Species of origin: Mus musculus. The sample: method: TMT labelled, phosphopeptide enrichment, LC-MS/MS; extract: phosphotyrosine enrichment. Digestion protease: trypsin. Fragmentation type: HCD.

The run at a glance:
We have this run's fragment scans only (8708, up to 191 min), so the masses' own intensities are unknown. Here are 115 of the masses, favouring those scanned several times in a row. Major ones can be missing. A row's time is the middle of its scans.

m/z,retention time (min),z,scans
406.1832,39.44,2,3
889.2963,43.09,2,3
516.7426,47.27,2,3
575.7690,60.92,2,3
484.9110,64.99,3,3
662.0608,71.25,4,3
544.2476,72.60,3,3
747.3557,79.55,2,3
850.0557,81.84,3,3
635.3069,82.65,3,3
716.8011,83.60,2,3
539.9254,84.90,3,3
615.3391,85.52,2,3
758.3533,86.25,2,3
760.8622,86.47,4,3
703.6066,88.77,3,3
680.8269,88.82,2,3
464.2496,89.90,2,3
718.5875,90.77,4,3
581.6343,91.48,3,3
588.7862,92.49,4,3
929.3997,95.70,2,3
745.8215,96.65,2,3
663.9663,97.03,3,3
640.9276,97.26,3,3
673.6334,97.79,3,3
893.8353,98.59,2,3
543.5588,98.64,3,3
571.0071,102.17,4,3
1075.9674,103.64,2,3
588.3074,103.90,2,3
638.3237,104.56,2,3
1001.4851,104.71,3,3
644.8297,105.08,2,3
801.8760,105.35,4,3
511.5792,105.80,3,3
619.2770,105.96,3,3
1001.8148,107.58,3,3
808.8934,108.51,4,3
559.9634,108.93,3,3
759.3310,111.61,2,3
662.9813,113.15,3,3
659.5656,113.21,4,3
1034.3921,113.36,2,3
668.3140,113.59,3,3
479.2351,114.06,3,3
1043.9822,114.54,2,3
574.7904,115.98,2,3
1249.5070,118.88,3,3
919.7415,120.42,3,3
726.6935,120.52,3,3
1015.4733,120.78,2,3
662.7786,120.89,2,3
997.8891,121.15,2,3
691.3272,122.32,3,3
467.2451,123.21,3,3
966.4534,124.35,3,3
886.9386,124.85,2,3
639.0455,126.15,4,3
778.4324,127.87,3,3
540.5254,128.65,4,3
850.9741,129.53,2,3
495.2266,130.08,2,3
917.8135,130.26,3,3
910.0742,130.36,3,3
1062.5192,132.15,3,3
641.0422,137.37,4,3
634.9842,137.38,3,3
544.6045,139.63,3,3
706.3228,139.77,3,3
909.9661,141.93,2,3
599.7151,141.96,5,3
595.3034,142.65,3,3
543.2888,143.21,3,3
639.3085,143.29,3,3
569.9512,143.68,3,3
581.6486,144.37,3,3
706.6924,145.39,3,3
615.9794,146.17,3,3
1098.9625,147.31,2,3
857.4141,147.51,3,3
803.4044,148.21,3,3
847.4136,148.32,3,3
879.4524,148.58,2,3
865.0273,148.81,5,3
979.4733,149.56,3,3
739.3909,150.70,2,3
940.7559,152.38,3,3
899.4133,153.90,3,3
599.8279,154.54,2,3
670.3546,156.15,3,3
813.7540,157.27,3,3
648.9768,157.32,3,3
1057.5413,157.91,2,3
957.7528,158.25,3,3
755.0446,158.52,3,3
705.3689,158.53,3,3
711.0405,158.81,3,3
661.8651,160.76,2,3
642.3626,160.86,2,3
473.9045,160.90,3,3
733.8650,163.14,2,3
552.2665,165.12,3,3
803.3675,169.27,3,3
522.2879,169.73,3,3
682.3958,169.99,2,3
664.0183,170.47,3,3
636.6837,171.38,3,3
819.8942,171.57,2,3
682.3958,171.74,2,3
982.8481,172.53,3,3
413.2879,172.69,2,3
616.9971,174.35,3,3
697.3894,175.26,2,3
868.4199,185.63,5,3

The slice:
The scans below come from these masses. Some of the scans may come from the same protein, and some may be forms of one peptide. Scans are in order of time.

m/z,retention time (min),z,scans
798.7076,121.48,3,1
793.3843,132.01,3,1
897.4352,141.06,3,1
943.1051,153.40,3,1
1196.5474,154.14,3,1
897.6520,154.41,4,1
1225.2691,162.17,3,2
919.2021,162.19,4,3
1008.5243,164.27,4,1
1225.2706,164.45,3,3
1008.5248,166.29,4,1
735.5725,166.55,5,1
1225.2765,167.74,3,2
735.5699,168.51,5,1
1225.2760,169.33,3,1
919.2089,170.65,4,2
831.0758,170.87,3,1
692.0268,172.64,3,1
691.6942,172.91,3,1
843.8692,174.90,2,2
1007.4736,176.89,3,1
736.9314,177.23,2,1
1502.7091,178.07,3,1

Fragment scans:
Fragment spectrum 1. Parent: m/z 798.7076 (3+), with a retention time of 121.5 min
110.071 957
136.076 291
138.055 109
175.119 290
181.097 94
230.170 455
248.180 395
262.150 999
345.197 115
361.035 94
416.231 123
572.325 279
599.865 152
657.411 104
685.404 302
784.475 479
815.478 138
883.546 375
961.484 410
Fragment matches: 175.119: y_1 +R, 262.150: y_2 +S, 345.197: b_1 +[+229.1629]-D, 572.325: b_3 +LN, 685.404: b_4 +I, 784.475: b_5 +V, 883.546: b_6 +V, 657.411: a_4, 110.071: Imm-H, 136.076: Imm-Y, 230.170: cleaved tag
Peptide: [+229.1629]-DLNIVVHVQHY[+79.9663]ENM[+15.9949]DSR [good, 90%]

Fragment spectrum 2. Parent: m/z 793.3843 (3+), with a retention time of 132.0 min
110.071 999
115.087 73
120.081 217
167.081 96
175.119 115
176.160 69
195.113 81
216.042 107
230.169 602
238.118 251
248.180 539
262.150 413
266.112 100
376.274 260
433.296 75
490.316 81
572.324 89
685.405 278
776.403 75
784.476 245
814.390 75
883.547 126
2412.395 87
Compared with scan 1, this peptide measures about 15.97 Da lighter. Shared peaks include scan 1's b_3, b_4, b_5, b_6, y_1 and y_2.
Fragment matches: 175.119: y_1 +R, 262.150: y_2 +S, 572.324: b_3 +[+229.1629]-DLN, 685.405: b_4 +I, 784.476: b_5 +V, 883.547: b_6 +V, 110.071: Imm-H, 216.042: Imm-Y(ph), 230.169: cleaved tag
Peptide: [+229.1629]-DLNIVVHVQHY[+79.9663]ENMDSR [good, 90%]

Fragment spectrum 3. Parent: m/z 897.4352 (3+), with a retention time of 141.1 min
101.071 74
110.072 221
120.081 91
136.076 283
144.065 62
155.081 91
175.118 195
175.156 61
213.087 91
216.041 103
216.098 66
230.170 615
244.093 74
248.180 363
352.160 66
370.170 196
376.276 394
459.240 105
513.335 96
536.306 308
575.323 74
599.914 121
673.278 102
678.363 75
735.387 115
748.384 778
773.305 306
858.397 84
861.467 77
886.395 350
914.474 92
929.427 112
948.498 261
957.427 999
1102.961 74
Fragment matches: 376.276: y_1 +K[+229.1629], 536.306: y_2 +C[+57.0215], 748.384: y_4 +PD, 861.467: y_5 +L, 948.498: y_6 +S, 459.240: b_3 +[+229.1629]-GGD, 773.305: b_5 +Y[+79.9663]A, 886.395: b_6 +L, 957.427: b_7 +A, 858.397: a_6, 929.427: a_7, 155.081: internal-PG, 213.087: internal-PD, 216.098: internal-SQ, 370.170: internal-PGSQ, 101.071: Imm-Q, 136.076: Imm-Y, 216.041: Imm-Y(ph), 230.170: cleaved tag
Peptide: [+229.1629]-GGDY[+79.9663]ALAPGSQTSDLSLPDC[+57.0215]K[+229.1629] [good, 90%]

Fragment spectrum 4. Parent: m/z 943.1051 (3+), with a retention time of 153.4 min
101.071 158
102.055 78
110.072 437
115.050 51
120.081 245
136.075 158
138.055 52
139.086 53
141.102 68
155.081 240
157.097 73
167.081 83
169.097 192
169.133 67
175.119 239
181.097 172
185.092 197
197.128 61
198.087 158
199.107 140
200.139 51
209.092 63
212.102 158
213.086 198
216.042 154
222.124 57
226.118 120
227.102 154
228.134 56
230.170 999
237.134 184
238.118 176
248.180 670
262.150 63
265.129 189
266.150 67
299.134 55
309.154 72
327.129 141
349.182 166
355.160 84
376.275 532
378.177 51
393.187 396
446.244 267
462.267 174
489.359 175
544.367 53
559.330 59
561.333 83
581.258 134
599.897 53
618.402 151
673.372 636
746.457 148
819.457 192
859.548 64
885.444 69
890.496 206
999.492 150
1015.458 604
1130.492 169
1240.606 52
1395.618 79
Fragment matches: 175.119: y_1 +R, 262.150: y_2 +S, 349.182: y_3 +S, 462.267: y_4 +L, 561.333: y_5 +V, 1015.458: y_8 +PNY[+79.9663], 1130.492: y_9 +D, 446.244: b_2 +[+229.1629]-TD, 559.330: b_3 +L, 673.372: b_4 +N, 885.444: b_6 +PD, 999.492: b_7 +N, 327.129: internal-NPD, 101.071: Imm-Q, 136.075: Imm-Y, 216.042: Imm-Y(ph), 230.170: cleaved tag
Peptide: [+229.1629]-TDLNPDNLQGGDDLDPNY[+79.9663]VLSSR [firm, 99%]

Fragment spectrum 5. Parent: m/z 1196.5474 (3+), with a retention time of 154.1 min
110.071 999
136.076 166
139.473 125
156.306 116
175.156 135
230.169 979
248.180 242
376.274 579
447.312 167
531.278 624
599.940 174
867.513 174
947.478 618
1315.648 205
Fragment matches: 376.274: y_1 +K[+229.1629], 447.312: y_2 +A, 947.478: y_6, 1315.648: y_10, 531.278: b_2 +[+229.1629]-WD, 110.071: Imm-H, 136.076: Imm-Y, 230.169: cleaved tag
Peptide: [+229.1629]-WDSY[+79.9663]ENMSADGEVLHTQGPVDGSLY[+79.9663]AK[+229.1629] [speculative, 30%]; else [+229.1629]-WDS[+79.9663]YENMSADGEVLHTQGPVDGSLY[+79.9663]AK[+229.1629] [speculative, 10%]; else [+229.1629]-WDSYENMS[+79.9663]ADGEVLHTQGPVDGSLY[+79.9663]AK[+229.1629] [speculative, 10%]; else [+229.1629]-WDSYENMSADGEVLHT[+79.9663]QGPVDGSLY[+79.9663]AK[+229.1629] [speculative, 5%]

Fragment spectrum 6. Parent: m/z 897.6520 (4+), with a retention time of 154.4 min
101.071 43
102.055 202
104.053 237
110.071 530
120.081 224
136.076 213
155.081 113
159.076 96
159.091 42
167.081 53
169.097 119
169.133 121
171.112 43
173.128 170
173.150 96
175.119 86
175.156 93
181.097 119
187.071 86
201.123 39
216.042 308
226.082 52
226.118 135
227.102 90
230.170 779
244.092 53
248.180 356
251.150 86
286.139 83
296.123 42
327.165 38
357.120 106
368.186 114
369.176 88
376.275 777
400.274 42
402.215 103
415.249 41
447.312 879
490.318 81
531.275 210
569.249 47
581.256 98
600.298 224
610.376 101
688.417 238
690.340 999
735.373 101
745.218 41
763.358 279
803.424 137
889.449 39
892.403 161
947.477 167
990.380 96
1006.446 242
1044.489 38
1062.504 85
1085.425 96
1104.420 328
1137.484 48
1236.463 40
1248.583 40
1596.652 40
Fragment matches: 376.275: y_1 +K[+229.1629], 447.312: y_2 +A, 690.340: y_3 +Y[+79.9663], 803.424: y_4 +L, 402.215: y_4²⁺, 947.477: y_6 +GS, 1062.504: y_7 +D, 531.275: b_2 +[+229.1629]-WD, 990.380: b_5 +S[+79.9663]YE, 1104.420: b_6 +N, 1044.489: y_7-H2O, 600.298: b_3-H3PO4, 763.358: b_4-H3PO4, 892.403: b_5-H3PO4, 1006.446: b_6-H3PO4, 1137.484: b_7-H3PO4, 1596.652: b_12-H3PO4, 155.081: internal-GP, 159.076: internal-SA, 173.128: internal-SL-CO, 187.071: internal-AD, 201.123: internal-SL, 226.082: internal-EN-H2O, 244.092: internal-EN, 251.150: internal-LH, 286.139: internal-GEV, 357.120: internal-LY[+79.9663], 369.176: internal-GPVD, 101.071: Imm-Q, 102.055: Imm-E, 104.053: Imm-M, 110.071: Imm-H, 136.076: Imm-Y, 159.091: Imm-W, 216.042: Imm-Y(ph), 230.170: cleaved tag
Peptide: [+229.1629]-WDS[+79.9663]YENMSADGEVLHTQGPVDGSLY[+79.9663]AK[+229.1629] [firm, 99%]

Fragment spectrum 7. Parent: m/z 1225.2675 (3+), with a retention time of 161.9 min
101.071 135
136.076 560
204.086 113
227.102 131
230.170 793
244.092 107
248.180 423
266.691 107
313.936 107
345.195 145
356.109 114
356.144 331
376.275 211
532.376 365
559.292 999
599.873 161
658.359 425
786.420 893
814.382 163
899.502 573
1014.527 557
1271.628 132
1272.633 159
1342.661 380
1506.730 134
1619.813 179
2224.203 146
Fragment matches: 376.275: y_1 +K[+229.1629], 532.376: y_2 +R, 266.691: y_2²⁺, 345.195: b_1 +[+229.1629]-D, 559.292: b_3 +VD, 658.359: b_4 +V, 786.420: b_5 +Q, 899.502: b_6 +I, 1014.527: b_7 +D, 1271.628: b_9 +QE, 1342.661: b_10 +A, 227.102: internal-PE, 244.092: internal-DQ, 356.144: internal-PEE, 101.071: Imm-Q, 136.076: Imm-Y, 230.170: cleaved tag, 1272.633: b_9 M+1
Peptide: [+229.1629]-DVDVQIDQEAYLPEEIAGGVEIY[+79.9663]NGDRK[+229.1629] [fair, 65%]; else [+229.1629]-DVDVQIDQEAY[+79.9663]LPEEIAGGVEIYNGDRK[+229.1629] [speculative, 25%]

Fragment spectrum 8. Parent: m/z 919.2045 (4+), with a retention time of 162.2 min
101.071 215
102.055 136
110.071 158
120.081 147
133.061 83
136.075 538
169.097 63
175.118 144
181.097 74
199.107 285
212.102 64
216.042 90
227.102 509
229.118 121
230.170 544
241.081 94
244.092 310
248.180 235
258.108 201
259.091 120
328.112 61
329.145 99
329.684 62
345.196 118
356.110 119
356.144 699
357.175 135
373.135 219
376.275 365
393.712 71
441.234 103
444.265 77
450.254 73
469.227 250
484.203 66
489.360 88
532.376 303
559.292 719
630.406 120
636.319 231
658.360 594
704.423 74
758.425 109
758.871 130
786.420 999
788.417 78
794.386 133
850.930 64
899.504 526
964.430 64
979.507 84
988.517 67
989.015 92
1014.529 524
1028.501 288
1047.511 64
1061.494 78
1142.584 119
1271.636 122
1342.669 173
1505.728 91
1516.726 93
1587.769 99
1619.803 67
Fragment matches: 376.275: y_1 +K[+229.1629], 532.376: y_2 +R, 704.423: y_4 +GD, 1061.494: y_6 +Y[+79.9663]N, 1516.726: y_11, 758.871: y_11²⁺, 1587.769: y_12 +A, 794.386: y_12²⁺, 850.930: y_13²⁺ +I, 1028.501: y_16²⁺ +PEE, 345.196: b_1 +[+229.1629]-D, 444.265: b_2 +V, 559.292: b_3 +D, 658.360: b_4 +V, 786.420: b_5 +Q, 899.504: b_6 +I, 1014.529: b_7 +D, 1142.584: b_8 +Q, 1271.636: b_9 +E, 1342.669: b_10 +A, 1505.728: b_11 +Y, 758.425: a_5, 199.107: internal-PE-CO, 227.102: internal-PE, 229.118: internal-ID, 241.081: internal-EE-H2O, 244.092: internal-DQ, 258.108: internal-QE, 259.091: internal-EE, 329.145: internal-QEA, 356.144: internal-PEE, 357.175: internal-QID, 373.135: internal-DQE, 469.227: internal-LPEE, 101.071: Imm-Q, 102.055: Imm-E, 136.075: Imm-Y, 216.042: Imm-Y(ph), 230.170: cleaved tag
Peptide: [+229.1629]-DVDVQIDQEAYLPEEIAGGVEIY[+79.9663]NGDRK[+229.1629] [firm, 99%]

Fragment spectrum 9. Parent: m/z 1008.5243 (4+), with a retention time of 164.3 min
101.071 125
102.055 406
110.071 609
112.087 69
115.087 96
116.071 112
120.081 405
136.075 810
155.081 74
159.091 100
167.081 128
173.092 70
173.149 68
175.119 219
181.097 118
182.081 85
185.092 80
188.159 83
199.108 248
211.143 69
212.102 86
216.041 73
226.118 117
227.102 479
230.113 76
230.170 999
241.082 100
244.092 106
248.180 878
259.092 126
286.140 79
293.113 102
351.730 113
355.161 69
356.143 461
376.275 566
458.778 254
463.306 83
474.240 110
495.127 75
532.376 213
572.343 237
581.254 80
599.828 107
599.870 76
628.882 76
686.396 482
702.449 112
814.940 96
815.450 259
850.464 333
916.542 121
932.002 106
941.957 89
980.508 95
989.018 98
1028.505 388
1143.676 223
Compared with scan 8, the neutral mass is about 357.28 Da heavier. Recurring here: that scan's y_1, y_2 and y_16²⁺. Moved by the same mass: that scan's b_5 to 1143.676 (b_6 here).
Fragment matches: 376.275: y_1 +K[+229.1629], 532.376: y_2 +R, 1028.505: y_16²⁺, 702.449: b_2 +[+229.1629]-K[+229.1629]D, 351.730: b_2²⁺, 916.542: b_4 +VD, 458.778: b_4²⁺, 1143.676: b_6 +VQ, 572.343: b_6²⁺, 628.882: b_7²⁺ +I, 686.396: b_8²⁺ +D, 814.940: b_10²⁺ +QE, 850.464: b_11²⁺ +A, 932.002: b_12²⁺ +Y, 286.140: internal-GVE, 356.143: internal-PEE, 101.071: Imm-Q, 102.055: Imm-E, 112.087: Imm-R-NH3, 136.075: Imm-Y, 216.041: Imm-Y(ph), 230.170: cleaved tag
Peptide: [+229.1629]-K[+229.1629]DVDVQIDQEAYLPEEIAGGVEIY[+79.9663]NGDRK[+229.1629] [good, 90%]

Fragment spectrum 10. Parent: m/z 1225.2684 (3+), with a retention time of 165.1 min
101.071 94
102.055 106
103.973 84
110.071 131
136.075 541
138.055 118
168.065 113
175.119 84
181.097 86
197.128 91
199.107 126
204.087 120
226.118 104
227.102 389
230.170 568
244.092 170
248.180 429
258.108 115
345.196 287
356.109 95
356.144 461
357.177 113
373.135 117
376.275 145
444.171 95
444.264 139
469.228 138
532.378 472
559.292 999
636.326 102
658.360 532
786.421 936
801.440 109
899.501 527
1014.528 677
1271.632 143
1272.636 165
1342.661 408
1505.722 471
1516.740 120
The same neutral mass as scan 8, at another charge, but 3 min later. Recurring here: that scan's b_6, b_7, b_9, b_10, b_11, y_1, y_2 and y_11.
Fragment matches: 376.275: y_1 +K[+229.1629], 532.378: y_2 +R, 1516.740: y_11, 345.196: b_1 +[+229.1629]-D, 444.264: b_2 +V, 559.292: b_3 +D, 658.360: b_4 +V, 786.421: b_5 +Q, 899.501: b_6 +I, 1014.528: b_7 +D, 1271.632: b_9 +QE, 1342.661: b_10 +A, 1505.722: b_11 +Y, 801.440: y_5-NH3, 199.107: internal-PE-CO, 227.102: internal-PE, 244.092: internal-DQ, 258.108: internal-QE, 356.144: internal-PEE, 357.177: internal-QID, 373.135: internal-DQE, 444.171: internal-DQEA, 469.228: internal-LPEE, 101.071: Imm-Q, 102.055: Imm-E, 136.075: Imm-Y, 230.170: cleaved tag, 1272.636: b_9 M+1
Peptide: [+229.1629]-DVDVQIDQEAYLPEEIAGGVEIY[+79.9663]NGDRK[+229.1629] [good, 90%]

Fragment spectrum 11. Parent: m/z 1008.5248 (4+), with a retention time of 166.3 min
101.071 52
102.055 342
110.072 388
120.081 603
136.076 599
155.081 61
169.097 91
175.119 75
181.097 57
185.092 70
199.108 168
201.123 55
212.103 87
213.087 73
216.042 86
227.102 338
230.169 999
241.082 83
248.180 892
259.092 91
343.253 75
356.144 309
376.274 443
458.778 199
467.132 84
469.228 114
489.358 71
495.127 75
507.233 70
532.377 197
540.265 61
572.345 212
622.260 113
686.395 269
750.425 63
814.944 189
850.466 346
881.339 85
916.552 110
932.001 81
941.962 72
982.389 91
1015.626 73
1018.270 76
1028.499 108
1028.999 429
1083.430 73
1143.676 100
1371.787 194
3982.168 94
The same precursor as scan 9, but 2 min later. Recurring here: that scan's b_6²⁺, b_8²⁺, b_10²⁺, b_11²⁺, b_12²⁺, y_1, y_2 and y_16²⁺.
Fragment matches: 376.274: y_1 +K[+229.1629], 532.377: y_2 +R, 1028.499: y_16²⁺, 916.552: b_4, 458.778: b_4²⁺, 1015.626: b_5 +V, 1143.676: b_6 +Q, 572.345: b_6²⁺, 1371.787: b_8 +ID, 686.395: b_8²⁺, 750.425: b_9²⁺ +Q, 814.944: b_10²⁺ +E, 850.466: b_11²⁺ +A, 932.001: b_12²⁺ +Y, 356.144: internal-PEE, 469.228: internal-LPEE, 540.265: internal-PEEIA, 101.071: Imm-Q, 102.055: Imm-E, 136.076: Imm-Y, 216.042: Imm-Y(ph), 230.169: cleaved tag
Peptide: [+229.1629]-K[+229.1629]DVDVQIDQEAYLPEEIAGGVEIY[+79.9663]NGDRK[+229.1629] [good, 90%]

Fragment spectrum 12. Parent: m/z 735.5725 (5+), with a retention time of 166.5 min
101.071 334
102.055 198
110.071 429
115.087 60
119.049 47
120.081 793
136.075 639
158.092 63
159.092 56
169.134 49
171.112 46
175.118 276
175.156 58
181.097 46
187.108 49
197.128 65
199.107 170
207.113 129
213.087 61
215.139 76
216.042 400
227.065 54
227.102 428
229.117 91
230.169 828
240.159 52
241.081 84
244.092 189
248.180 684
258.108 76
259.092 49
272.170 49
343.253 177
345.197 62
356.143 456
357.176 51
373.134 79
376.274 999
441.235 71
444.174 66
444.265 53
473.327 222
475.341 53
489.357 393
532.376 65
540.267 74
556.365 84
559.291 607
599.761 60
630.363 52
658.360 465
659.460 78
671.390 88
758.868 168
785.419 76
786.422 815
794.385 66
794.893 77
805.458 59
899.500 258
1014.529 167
The same neutral mass as scan 8, at another charge, but 4 min later. Shared peaks include scan 8's b_4, b_5, b_6, b_7, y_1, y_2, y_11²⁺ and y_12²⁺.
Fragment matches: 376.274: y_1 +K[+229.1629], 532.376: y_2 +R, 758.868: y_11²⁺, 794.385: y_12²⁺ +A, 345.197: b_1 +[+229.1629]-D, 444.265: b_2 +V, 559.291: b_3 +D, 658.360: b_4 +V, 786.422: b_5 +Q, 899.500: b_6 +I, 1014.529: b_7 +D, 630.363: a_4, 356.143: internal-PEE, 357.176: internal-QID, 373.134: internal-DQE, 444.174: internal-DQEA, 540.267: internal-PEEIA, 101.071: Imm-Q, 102.055: Imm-E, 136.075: Imm-Y, 216.042: Imm-Y(ph), 230.169: cleaved tag, 794.893: y_12²⁺ M+1
Peptide: [+229.1629]-DVDVQIDQEAYLPEEIAGGVEIY[+79.9663]NGDRK[+229.1629] [good, 90%]

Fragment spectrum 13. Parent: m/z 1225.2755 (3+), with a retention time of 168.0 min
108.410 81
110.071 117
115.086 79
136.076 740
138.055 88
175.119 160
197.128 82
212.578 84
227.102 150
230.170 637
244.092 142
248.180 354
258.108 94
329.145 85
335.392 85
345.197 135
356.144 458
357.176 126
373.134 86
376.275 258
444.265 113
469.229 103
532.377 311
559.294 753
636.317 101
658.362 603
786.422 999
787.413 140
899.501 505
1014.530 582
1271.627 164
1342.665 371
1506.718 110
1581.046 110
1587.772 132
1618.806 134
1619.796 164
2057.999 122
Same neutral mass as scan 8, at another charge, but 6 min later. Recurring here: scan 8's b_5, b_6, b_7, b_9, b_10, y_1, y_2 and y_12.
Fragment matches: 376.275: y_1 +K[+229.1629], 532.377: y_2 +R, 1587.772: y_12, 345.197: b_1 +[+229.1629]-D, 444.265: b_2 +V, 559.294: b_3 +D, 658.362: b_4 +V, 786.422: b_5 +Q, 899.501: b_6 +I, 1014.530: b_7 +D, 1271.627: b_9 +QE, 1342.665: b_10 +A, 1618.806: b_12 +YL, 227.102: internal-PE, 244.092: internal-DQ, 258.108: internal-QE, 329.145: internal-QEA, 356.144: internal-PEE, 357.176: internal-QID, 373.134: internal-DQE, 469.229: internal-LPEE, 136.076: Imm-Y, 230.170: cleaved tag, 1619.796: b_12 M+1
Peptide: [+229.1629]-DVDVQIDQEAYLPEEIAGGVEIY[+79.9663]NGDRK[+229.1629] [good, 90%]

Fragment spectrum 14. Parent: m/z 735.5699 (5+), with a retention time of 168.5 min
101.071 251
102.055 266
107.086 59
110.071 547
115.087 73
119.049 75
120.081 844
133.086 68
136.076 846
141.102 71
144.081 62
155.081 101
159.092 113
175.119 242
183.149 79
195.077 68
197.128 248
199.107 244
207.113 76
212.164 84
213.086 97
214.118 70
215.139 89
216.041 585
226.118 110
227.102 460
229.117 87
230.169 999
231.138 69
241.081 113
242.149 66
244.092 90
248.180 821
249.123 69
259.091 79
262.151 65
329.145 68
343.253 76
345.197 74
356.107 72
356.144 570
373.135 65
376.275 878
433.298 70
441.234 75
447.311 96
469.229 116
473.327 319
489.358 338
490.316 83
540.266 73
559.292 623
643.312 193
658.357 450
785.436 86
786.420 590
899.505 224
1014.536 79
The same neutral mass as scan 13, at another charge and at about the same time. The peaks in common include that scan's b_1, b_3, b_4, b_5, b_6, b_7 and y_1.
Fragment matches: 376.275: y_1 +K[+229.1629], 345.197: b_1 +[+229.1629]-D, 559.292: b_3 +VD, 658.357: b_4 +V, 786.420: b_5 +Q, 899.505: b_6 +I, 1014.536: b_7 +D, 643.312: y_8-H2O²⁺, 214.118: internal-GGV, 242.149: internal-IAG, 329.145: internal-QEA, 356.144: internal-PEE, 373.135: internal-DQE, 469.229: internal-LPEE, 540.266: internal-PEEIA, 101.071: Imm-Q, 102.055: Imm-E, 136.076: Imm-Y, 216.041: Imm-Y(ph), 230.169: cleaved tag
Peptide: [+229.1629]-DVDVQIDQEAYLPEEIAGGVEIY[+79.9663]NGDRK[+229.1629] [fair, 65%]; else [+229.1629]-DVDVQIDQEAY[+79.9663]LPEEIAGGVEIYNGDRK[+229.1629] [speculative, 25%]

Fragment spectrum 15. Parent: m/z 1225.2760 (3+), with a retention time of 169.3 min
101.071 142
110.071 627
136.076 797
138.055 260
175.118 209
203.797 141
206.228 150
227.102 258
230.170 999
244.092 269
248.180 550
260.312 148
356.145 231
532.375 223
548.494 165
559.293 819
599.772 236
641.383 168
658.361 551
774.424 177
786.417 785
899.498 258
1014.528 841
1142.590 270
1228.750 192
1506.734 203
Fragment matches: 532.375: y_2 +RK[+229.1629], 559.293: b_3 +[+229.1629]-DVD, 658.361: b_4 +V, 786.417: b_5 +Q, 899.498: b_6 +I, 1014.528: b_7 +D, 1142.590: b_8 +Q, 227.102: internal-PE, 244.092: internal-DQ, 356.145: internal-PEE, 101.071: Imm-Q, 136.076: Imm-Y, 230.170: cleaved tag
Peptide: [+229.1629]-DVDVQIDQEAYLPEEIAGGVEIY[+79.9663]NGDRK[+229.1629] [tentative, 50%]; else [+229.1629]-DVDVQIDQEAY[+79.9663]LPEEIAGGVEIYNGDRK[+229.1629] [tentative, 40%]

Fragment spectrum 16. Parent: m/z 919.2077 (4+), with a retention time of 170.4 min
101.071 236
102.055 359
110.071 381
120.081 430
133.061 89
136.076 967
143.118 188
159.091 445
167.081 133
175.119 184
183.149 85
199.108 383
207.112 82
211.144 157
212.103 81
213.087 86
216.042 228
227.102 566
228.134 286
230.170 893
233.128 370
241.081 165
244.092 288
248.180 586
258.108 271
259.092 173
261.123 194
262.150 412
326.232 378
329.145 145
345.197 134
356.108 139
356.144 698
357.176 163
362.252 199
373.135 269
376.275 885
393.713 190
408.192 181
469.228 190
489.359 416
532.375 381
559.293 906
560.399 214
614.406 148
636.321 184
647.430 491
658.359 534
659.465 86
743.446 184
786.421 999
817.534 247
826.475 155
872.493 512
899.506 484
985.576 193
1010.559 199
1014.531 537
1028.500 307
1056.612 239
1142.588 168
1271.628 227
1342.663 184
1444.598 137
Same neutral mass as scan 13, in a different charge state, but 2 min later. The peaks in common include that scan's b_4, b_5, b_6, b_7, b_9, b_10, y_1 and y_2.
Fragment matches: 376.275: y_1 +K[+229.1629], 532.375: y_2 +R, 1028.500: y_16²⁺, 345.197: b_1 +[+229.1629]-D, 559.293: b_3 +VD, 658.359: b_4 +V, 786.421: b_5 +Q, 899.506: b_6 +I, 1014.531: b_7 +D, 1142.588: b_8 +Q, 1271.628: b_9 +E, 1342.663: b_10 +A, 329.145: internal-QEA, 356.144: internal-PEE, 357.176: internal-QID, 373.135: internal-DQE, 469.228: internal-LPEE, 101.071: Imm-Q, 102.055: Imm-E, 136.076: Imm-Y, 216.042: Imm-Y(ph), 230.170: cleaved tag
Peptide: [+229.1629]-DVDVQIDQEAYLPEEIAGGVEIY[+79.9663]NGDRK[+229.1629] [good, 85%]

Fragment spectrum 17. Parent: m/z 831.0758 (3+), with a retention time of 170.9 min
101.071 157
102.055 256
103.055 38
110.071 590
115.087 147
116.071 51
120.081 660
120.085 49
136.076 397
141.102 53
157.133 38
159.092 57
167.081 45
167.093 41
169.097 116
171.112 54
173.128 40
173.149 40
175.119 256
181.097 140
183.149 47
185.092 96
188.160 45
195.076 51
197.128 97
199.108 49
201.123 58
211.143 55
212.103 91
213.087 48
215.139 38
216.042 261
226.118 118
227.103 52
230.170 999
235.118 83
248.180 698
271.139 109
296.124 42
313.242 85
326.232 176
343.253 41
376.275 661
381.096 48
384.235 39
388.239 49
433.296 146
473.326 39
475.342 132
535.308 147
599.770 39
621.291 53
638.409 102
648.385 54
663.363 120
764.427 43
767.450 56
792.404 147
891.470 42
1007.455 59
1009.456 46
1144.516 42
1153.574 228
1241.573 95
Fragment matches: 175.119: y_1 +R, 764.427: y_6, 1007.455: y_7 +Y[+79.9663], 1144.516: y_8 +H, 1241.573: y_9 +P, 621.291: y_9²⁺, 388.239: b_2 +[+229.1629]-TG, 535.308: b_3 +F, 663.363: b_4 +Q, 792.404: b_5 +E, 891.470: b_6 +V, 1153.574: b_8 +FD, 101.071: Imm-Q, 102.055: Imm-E, 110.071: Imm-H, 120.081: Imm-F, 136.076: Imm-Y, 216.042: Imm-Y(ph), 230.170: cleaved tag
Peptide: [+229.1629]-TGFQEVFDPPHY[+79.9663]ELFSLR [firm, 99%]

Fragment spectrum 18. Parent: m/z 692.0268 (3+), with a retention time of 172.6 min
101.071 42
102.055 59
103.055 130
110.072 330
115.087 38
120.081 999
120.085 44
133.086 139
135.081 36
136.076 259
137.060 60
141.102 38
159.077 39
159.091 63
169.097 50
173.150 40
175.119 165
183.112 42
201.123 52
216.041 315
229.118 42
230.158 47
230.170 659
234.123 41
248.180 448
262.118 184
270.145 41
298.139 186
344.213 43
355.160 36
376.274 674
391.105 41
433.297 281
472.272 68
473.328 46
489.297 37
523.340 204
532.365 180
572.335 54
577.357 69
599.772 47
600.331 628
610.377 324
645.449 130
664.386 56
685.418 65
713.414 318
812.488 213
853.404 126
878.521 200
Fragment matches: 376.274: y_1 +K[+229.1629], 523.340: y_2 +F, 610.377: y_3 +S, 853.404: y_4 +Y[+79.9663], 344.213: b_2 +[+229.1629]-GG, 472.272: b_3 +Q, 600.331: b_4 +Q, 713.414: b_5 +L, 812.488: b_6 +V, 572.335: a_4, 685.418: a_5, 234.123: internal-FN-CO, 262.118: internal-FN, 391.105: internal-FY[+79.9663], 101.071: Imm-Q, 120.081: Imm-F, 136.076: Imm-Y, 216.041: Imm-Y(ph), 230.170: cleaved tag
Peptide: [+229.1629]-GGQQLVFNFY[+79.9663]SFK[+229.1629] selected as M+1 [good, 85%]; else [+229.1629]-GGQQLVFN[+0.9840]FY[+79.9663]SFK[+229.1629] [speculative, 15%]

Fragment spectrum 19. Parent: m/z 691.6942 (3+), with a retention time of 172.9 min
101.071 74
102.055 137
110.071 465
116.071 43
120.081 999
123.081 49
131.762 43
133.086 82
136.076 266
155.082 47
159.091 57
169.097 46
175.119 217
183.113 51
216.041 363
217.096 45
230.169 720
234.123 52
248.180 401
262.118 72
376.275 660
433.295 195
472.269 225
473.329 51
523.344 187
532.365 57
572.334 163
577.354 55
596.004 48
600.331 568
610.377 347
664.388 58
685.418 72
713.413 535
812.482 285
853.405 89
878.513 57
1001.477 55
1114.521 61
Fragment matches: 376.275: y_1 +K[+229.1629], 523.344: y_2 +F, 610.377: y_3 +S, 853.405: y_4 +Y[+79.9663], 1114.521: y_6 +NF, 472.269: b_3 +[+229.1629]-GGQ, 600.331: b_4 +Q, 713.413: b_5 +L, 812.482: b_6 +V, 572.334: a_4, 685.418: a_5, 234.123: internal-FN-CO, 262.118: internal-FN, 101.071: Imm-Q, 120.081: Imm-F, 136.076: Imm-Y, 216.041: Imm-Y(ph), 230.169: cleaved tag
Peptide: [+229.1629]-GGQQLVFNFY[+79.9663]SFK[+229.1629] [firm, 99%]

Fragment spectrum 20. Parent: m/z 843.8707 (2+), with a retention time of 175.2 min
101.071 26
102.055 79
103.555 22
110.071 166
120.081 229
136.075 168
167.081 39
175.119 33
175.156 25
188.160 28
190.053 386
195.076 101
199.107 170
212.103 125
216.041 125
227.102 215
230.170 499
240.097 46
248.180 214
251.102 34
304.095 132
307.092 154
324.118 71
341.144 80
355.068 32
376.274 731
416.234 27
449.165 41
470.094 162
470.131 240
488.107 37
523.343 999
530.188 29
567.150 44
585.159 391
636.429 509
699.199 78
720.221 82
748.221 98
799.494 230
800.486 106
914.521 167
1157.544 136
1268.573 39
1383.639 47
Fragment matches: 376.274: y_1 +K[+229.1629], 523.343: y_2 +F, 636.429: y_3 +L, 799.494: y_4 +Y, 914.521: y_5 +D, 1157.544: y_6 +Y[+79.9663], 1383.639: y_8 +PE, 190.053: b_1 +[+42.0106]-M[+15.9949], 304.095: b_2 +N, 530.188: b_4 +PE, 1268.573: y_7-H2O, 240.097: b_2-CH4SO, 199.107: internal-PE-CO, 212.103: internal-NP, 227.102: internal-PE, 341.144: internal-NPE, 470.094: internal-EY[+79.9663]D-H2O, 470.131: internal-PEY[+79.9663], 488.107: internal-EY[+79.9663]D, 585.159: internal-PEY[+79.9663]D, 748.221: internal-PEY[+79.9663]DY, 102.055: Imm-E, 120.081: Imm-F, 136.075: Imm-Y, 216.041: Imm-Y(ph), 230.170: cleaved tag
Peptide: [+42.0106]-M[+15.9949]NPEY[+79.9663]DYLFK[+229.1629] [firm, 99%]

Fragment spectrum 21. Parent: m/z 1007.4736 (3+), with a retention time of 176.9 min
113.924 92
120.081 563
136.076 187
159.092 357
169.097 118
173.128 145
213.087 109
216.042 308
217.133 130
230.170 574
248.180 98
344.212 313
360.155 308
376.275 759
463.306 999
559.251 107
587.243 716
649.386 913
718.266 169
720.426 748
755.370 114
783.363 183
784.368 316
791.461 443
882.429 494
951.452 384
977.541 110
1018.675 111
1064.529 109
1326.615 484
Fragment matches: 376.275: y_1 +K[+229.1629], 463.306: y_2 +S, 649.386: y_3 +W, 720.426: y_4 +A, 791.461: y_5 +A, 977.541: y_6 +W, 344.212: b_1 +[+229.1629]-N, 587.243: b_2 +Y[+79.9663], 783.363: b_4 +PV, 882.429: b_5 +V, 1326.615: b_9, 951.452: b_6-H2O, 1064.529: b_7-H2O, 559.251: a_2, 755.370: a_4, 213.087: internal-DP, 360.155: internal-DPF, 718.266: internal-PFDQDD, 120.081: Imm-F, 136.076: Imm-Y, 159.092: Imm-W, 216.042: Imm-Y(ph), 230.170: cleaved tag
Peptide: [+229.1629]-NY[+79.9663]PVVSIEDPFDQDDWAAWSK[+229.1629] [firm, 99%]

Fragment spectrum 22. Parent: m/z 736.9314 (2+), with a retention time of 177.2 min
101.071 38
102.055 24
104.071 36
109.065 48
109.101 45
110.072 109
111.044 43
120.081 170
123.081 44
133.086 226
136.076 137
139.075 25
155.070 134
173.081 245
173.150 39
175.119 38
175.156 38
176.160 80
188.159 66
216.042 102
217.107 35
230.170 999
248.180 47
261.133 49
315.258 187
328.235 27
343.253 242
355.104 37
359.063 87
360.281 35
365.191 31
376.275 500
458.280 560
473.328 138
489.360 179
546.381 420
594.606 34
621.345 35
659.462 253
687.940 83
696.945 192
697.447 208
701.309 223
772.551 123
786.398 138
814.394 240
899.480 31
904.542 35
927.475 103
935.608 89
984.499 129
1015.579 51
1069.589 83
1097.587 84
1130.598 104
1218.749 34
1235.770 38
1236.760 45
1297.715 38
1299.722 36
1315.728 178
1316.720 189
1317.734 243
Fragment matches: 376.275: y_1 +K[+229.1629], 489.360: y_2 +L, 546.381: y_3 +G, 659.462: y_4 +L, 772.551: y_5 +I, 1015.579: y_6 +Y[+79.9663], 1130.598: y_7 +D, 343.253: b_1 +[+229.1629]-L, 458.280: b_2 +D, 701.309: b_3 +Y[+79.9663], 814.394: b_4 +I, 927.475: b_5 +L, 984.499: b_6 +G, 1097.587: b_7 +L, 315.258: a_1, 786.398: a_4, 899.480: a_5, 1069.589: a_7, 687.940: p-H3PO4²⁺, 359.063: internal-DY[+79.9663], 136.076: Imm-Y, 216.042: Imm-Y(ph), 230.170: cleaved tag
Peptide: [+229.1629]-LDY[+79.9663]ILGLK[+229.1629] [firm, 99%]

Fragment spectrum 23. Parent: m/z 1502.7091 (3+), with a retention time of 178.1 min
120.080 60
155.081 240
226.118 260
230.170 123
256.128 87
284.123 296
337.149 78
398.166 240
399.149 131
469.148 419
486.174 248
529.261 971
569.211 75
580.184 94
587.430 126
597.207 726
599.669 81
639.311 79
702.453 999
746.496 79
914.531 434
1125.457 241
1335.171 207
Fragment matches: 529.261: y_5, 1125.457: y_9, 587.430: b_1 +[+229.1629]-K[+229.1629], 702.453: b_2 +D, 914.531: b_4 +PD, 1335.171: b_18²⁺, 639.311: y_6-H2O, 155.081: internal-PG, 226.118: internal-PQ, 284.123: internal-PGE, 398.166: internal-PGEN, 469.148: internal-PQY[+79.9663], 597.207: internal-PQY[+79.9663]Q, 120.080: Imm-F, 230.170: cleaved tag
Peptide: [+229.1629]-K[+229.1629]DPDERPTFEYIQSFLEDYFTATEPQY[+79.9663]QPGENL [tentative, 55%]

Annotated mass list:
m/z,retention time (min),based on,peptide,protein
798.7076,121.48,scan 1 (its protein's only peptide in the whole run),[+229.1629]-DLNIVVHVQHY[+79.9663]ENM[+15.9949]DSR,Shisa9 (rests on one peptide)
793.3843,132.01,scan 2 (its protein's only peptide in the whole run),[+229.1629]-DLNIVVHVQHY[+79.9663]ENMDSR,Shisa9 (rests on one peptide)
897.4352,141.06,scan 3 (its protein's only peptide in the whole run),[+229.1629]-GGDY[+79.9663]ALAPGSQTSDLSLPDC[+57.0215]K[+229.1629],H2-K1 (rests on one peptide)
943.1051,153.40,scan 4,[+229.1629]-TDLNPDNLQGGDDLDPNY[+79.9663]VLSSR,Ckb
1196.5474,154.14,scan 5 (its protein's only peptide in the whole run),[+229.1629]-WDSY[+79.9663]ENMSADGEVLHTQGPVDGSLY[+79.9663]AK[+229.1629] (only a guess),"Tns3, if the peptide is right (rests on one peptide)"
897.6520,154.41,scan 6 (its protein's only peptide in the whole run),[+229.1629]-WDS[+79.9663]YENMSADGEVLHTQGPVDGSLY[+79.9663]AK[+229.1629],Tns3 (rests on one peptide)
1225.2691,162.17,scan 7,[+229.1629]-DVDVQIDQEAYLPEEIAGGVEIY[+79.9663]NGDRK[+229.1629] (site uncertain),Atp6v1e1
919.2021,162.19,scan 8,[+229.1629]-DVDVQIDQEAYLPEEIAGGVEIY[+79.9663]NGDRK[+229.1629],Atp6v1e1
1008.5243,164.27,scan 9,[+229.1629]-K[+229.1629]DVDVQIDQEAYLPEEIAGGVEIY[+79.9663]NGDRK[+229.1629],Atp6v1e1
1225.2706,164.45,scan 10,[+229.1629]-DVDVQIDQEAYLPEEIAGGVEIY[+79.9663]NGDRK[+229.1629],Atp6v1e1
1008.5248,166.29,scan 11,[+229.1629]-K[+229.1629]DVDVQIDQEAYLPEEIAGGVEIY[+79.9663]NGDRK[+229.1629],Atp6v1e1
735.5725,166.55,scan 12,[+229.1629]-DVDVQIDQEAYLPEEIAGGVEIY[+79.9663]NGDRK[+229.1629],Atp6v1e1
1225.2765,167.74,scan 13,[+229.1629]-DVDVQIDQEAYLPEEIAGGVEIY[+79.9663]NGDRK[+229.1629],Atp6v1e1
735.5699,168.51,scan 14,[+229.1629]-DVDVQIDQEAYLPEEIAGGVEIY[+79.9663]NGDRK[+229.1629] (site uncertain),Atp6v1e1
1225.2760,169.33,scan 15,[+229.1629]-DVDVQIDQEAYLPEEIAGGVEIY[+79.9663]NGDRK[+229.1629] (site uncertain),Atp6v1e1
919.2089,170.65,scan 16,[+229.1629]-DVDVQIDQEAYLPEEIAGGVEIY[+79.9663]NGDRK[+229.1629],Atp6v1e1
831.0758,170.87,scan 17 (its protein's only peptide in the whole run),[+229.1629]-TGFQEVFDPPHY[+79.9663]ELFSLR,Neto2 (rests on one peptide)
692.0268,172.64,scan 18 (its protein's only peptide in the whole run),[+229.1629]-GGQQLVFNFY[+79.9663]SFK[+229.1629] selected as M+1,Ank3 (rests on one peptide)
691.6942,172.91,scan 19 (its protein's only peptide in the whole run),[+229.1629]-GGQQLVFNFY[+79.9663]SFK[+229.1629],Ank3 (rests on one peptide)
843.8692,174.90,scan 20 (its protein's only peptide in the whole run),[+42.0106]-M[+15.9949]NPEY[+79.9663]DYLFK[+229.1629],Rab1a (or a close relative) (rests on one peptide)
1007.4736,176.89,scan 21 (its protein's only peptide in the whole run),[+229.1629]-NY[+79.9663]PVVSIEDPFDQDDWAAWSK[+229.1629],Eno2 (rests on one peptide)
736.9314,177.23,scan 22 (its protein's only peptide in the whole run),[+229.1629]-LDY[+79.9663]ILGLK[+229.1629],Rps9 (rests on one peptide)
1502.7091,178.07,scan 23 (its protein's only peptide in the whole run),[+229.1629]-K[+229.1629]DPDERPTFEYIQSFLEDYFTATEPQY[+79.9663]QPGENL (uncertain),"Yes1, if the peptide is right (rests on one peptide)"

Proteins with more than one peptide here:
- Scans 7, 8, 9, 10, 11, 12, 13, 14, 15 and 16: 2 peptides of V-type proton ATPase subunit E 1 (Atp6v1e1, P50518). These scans cover residues 161-189 of its 226 residues.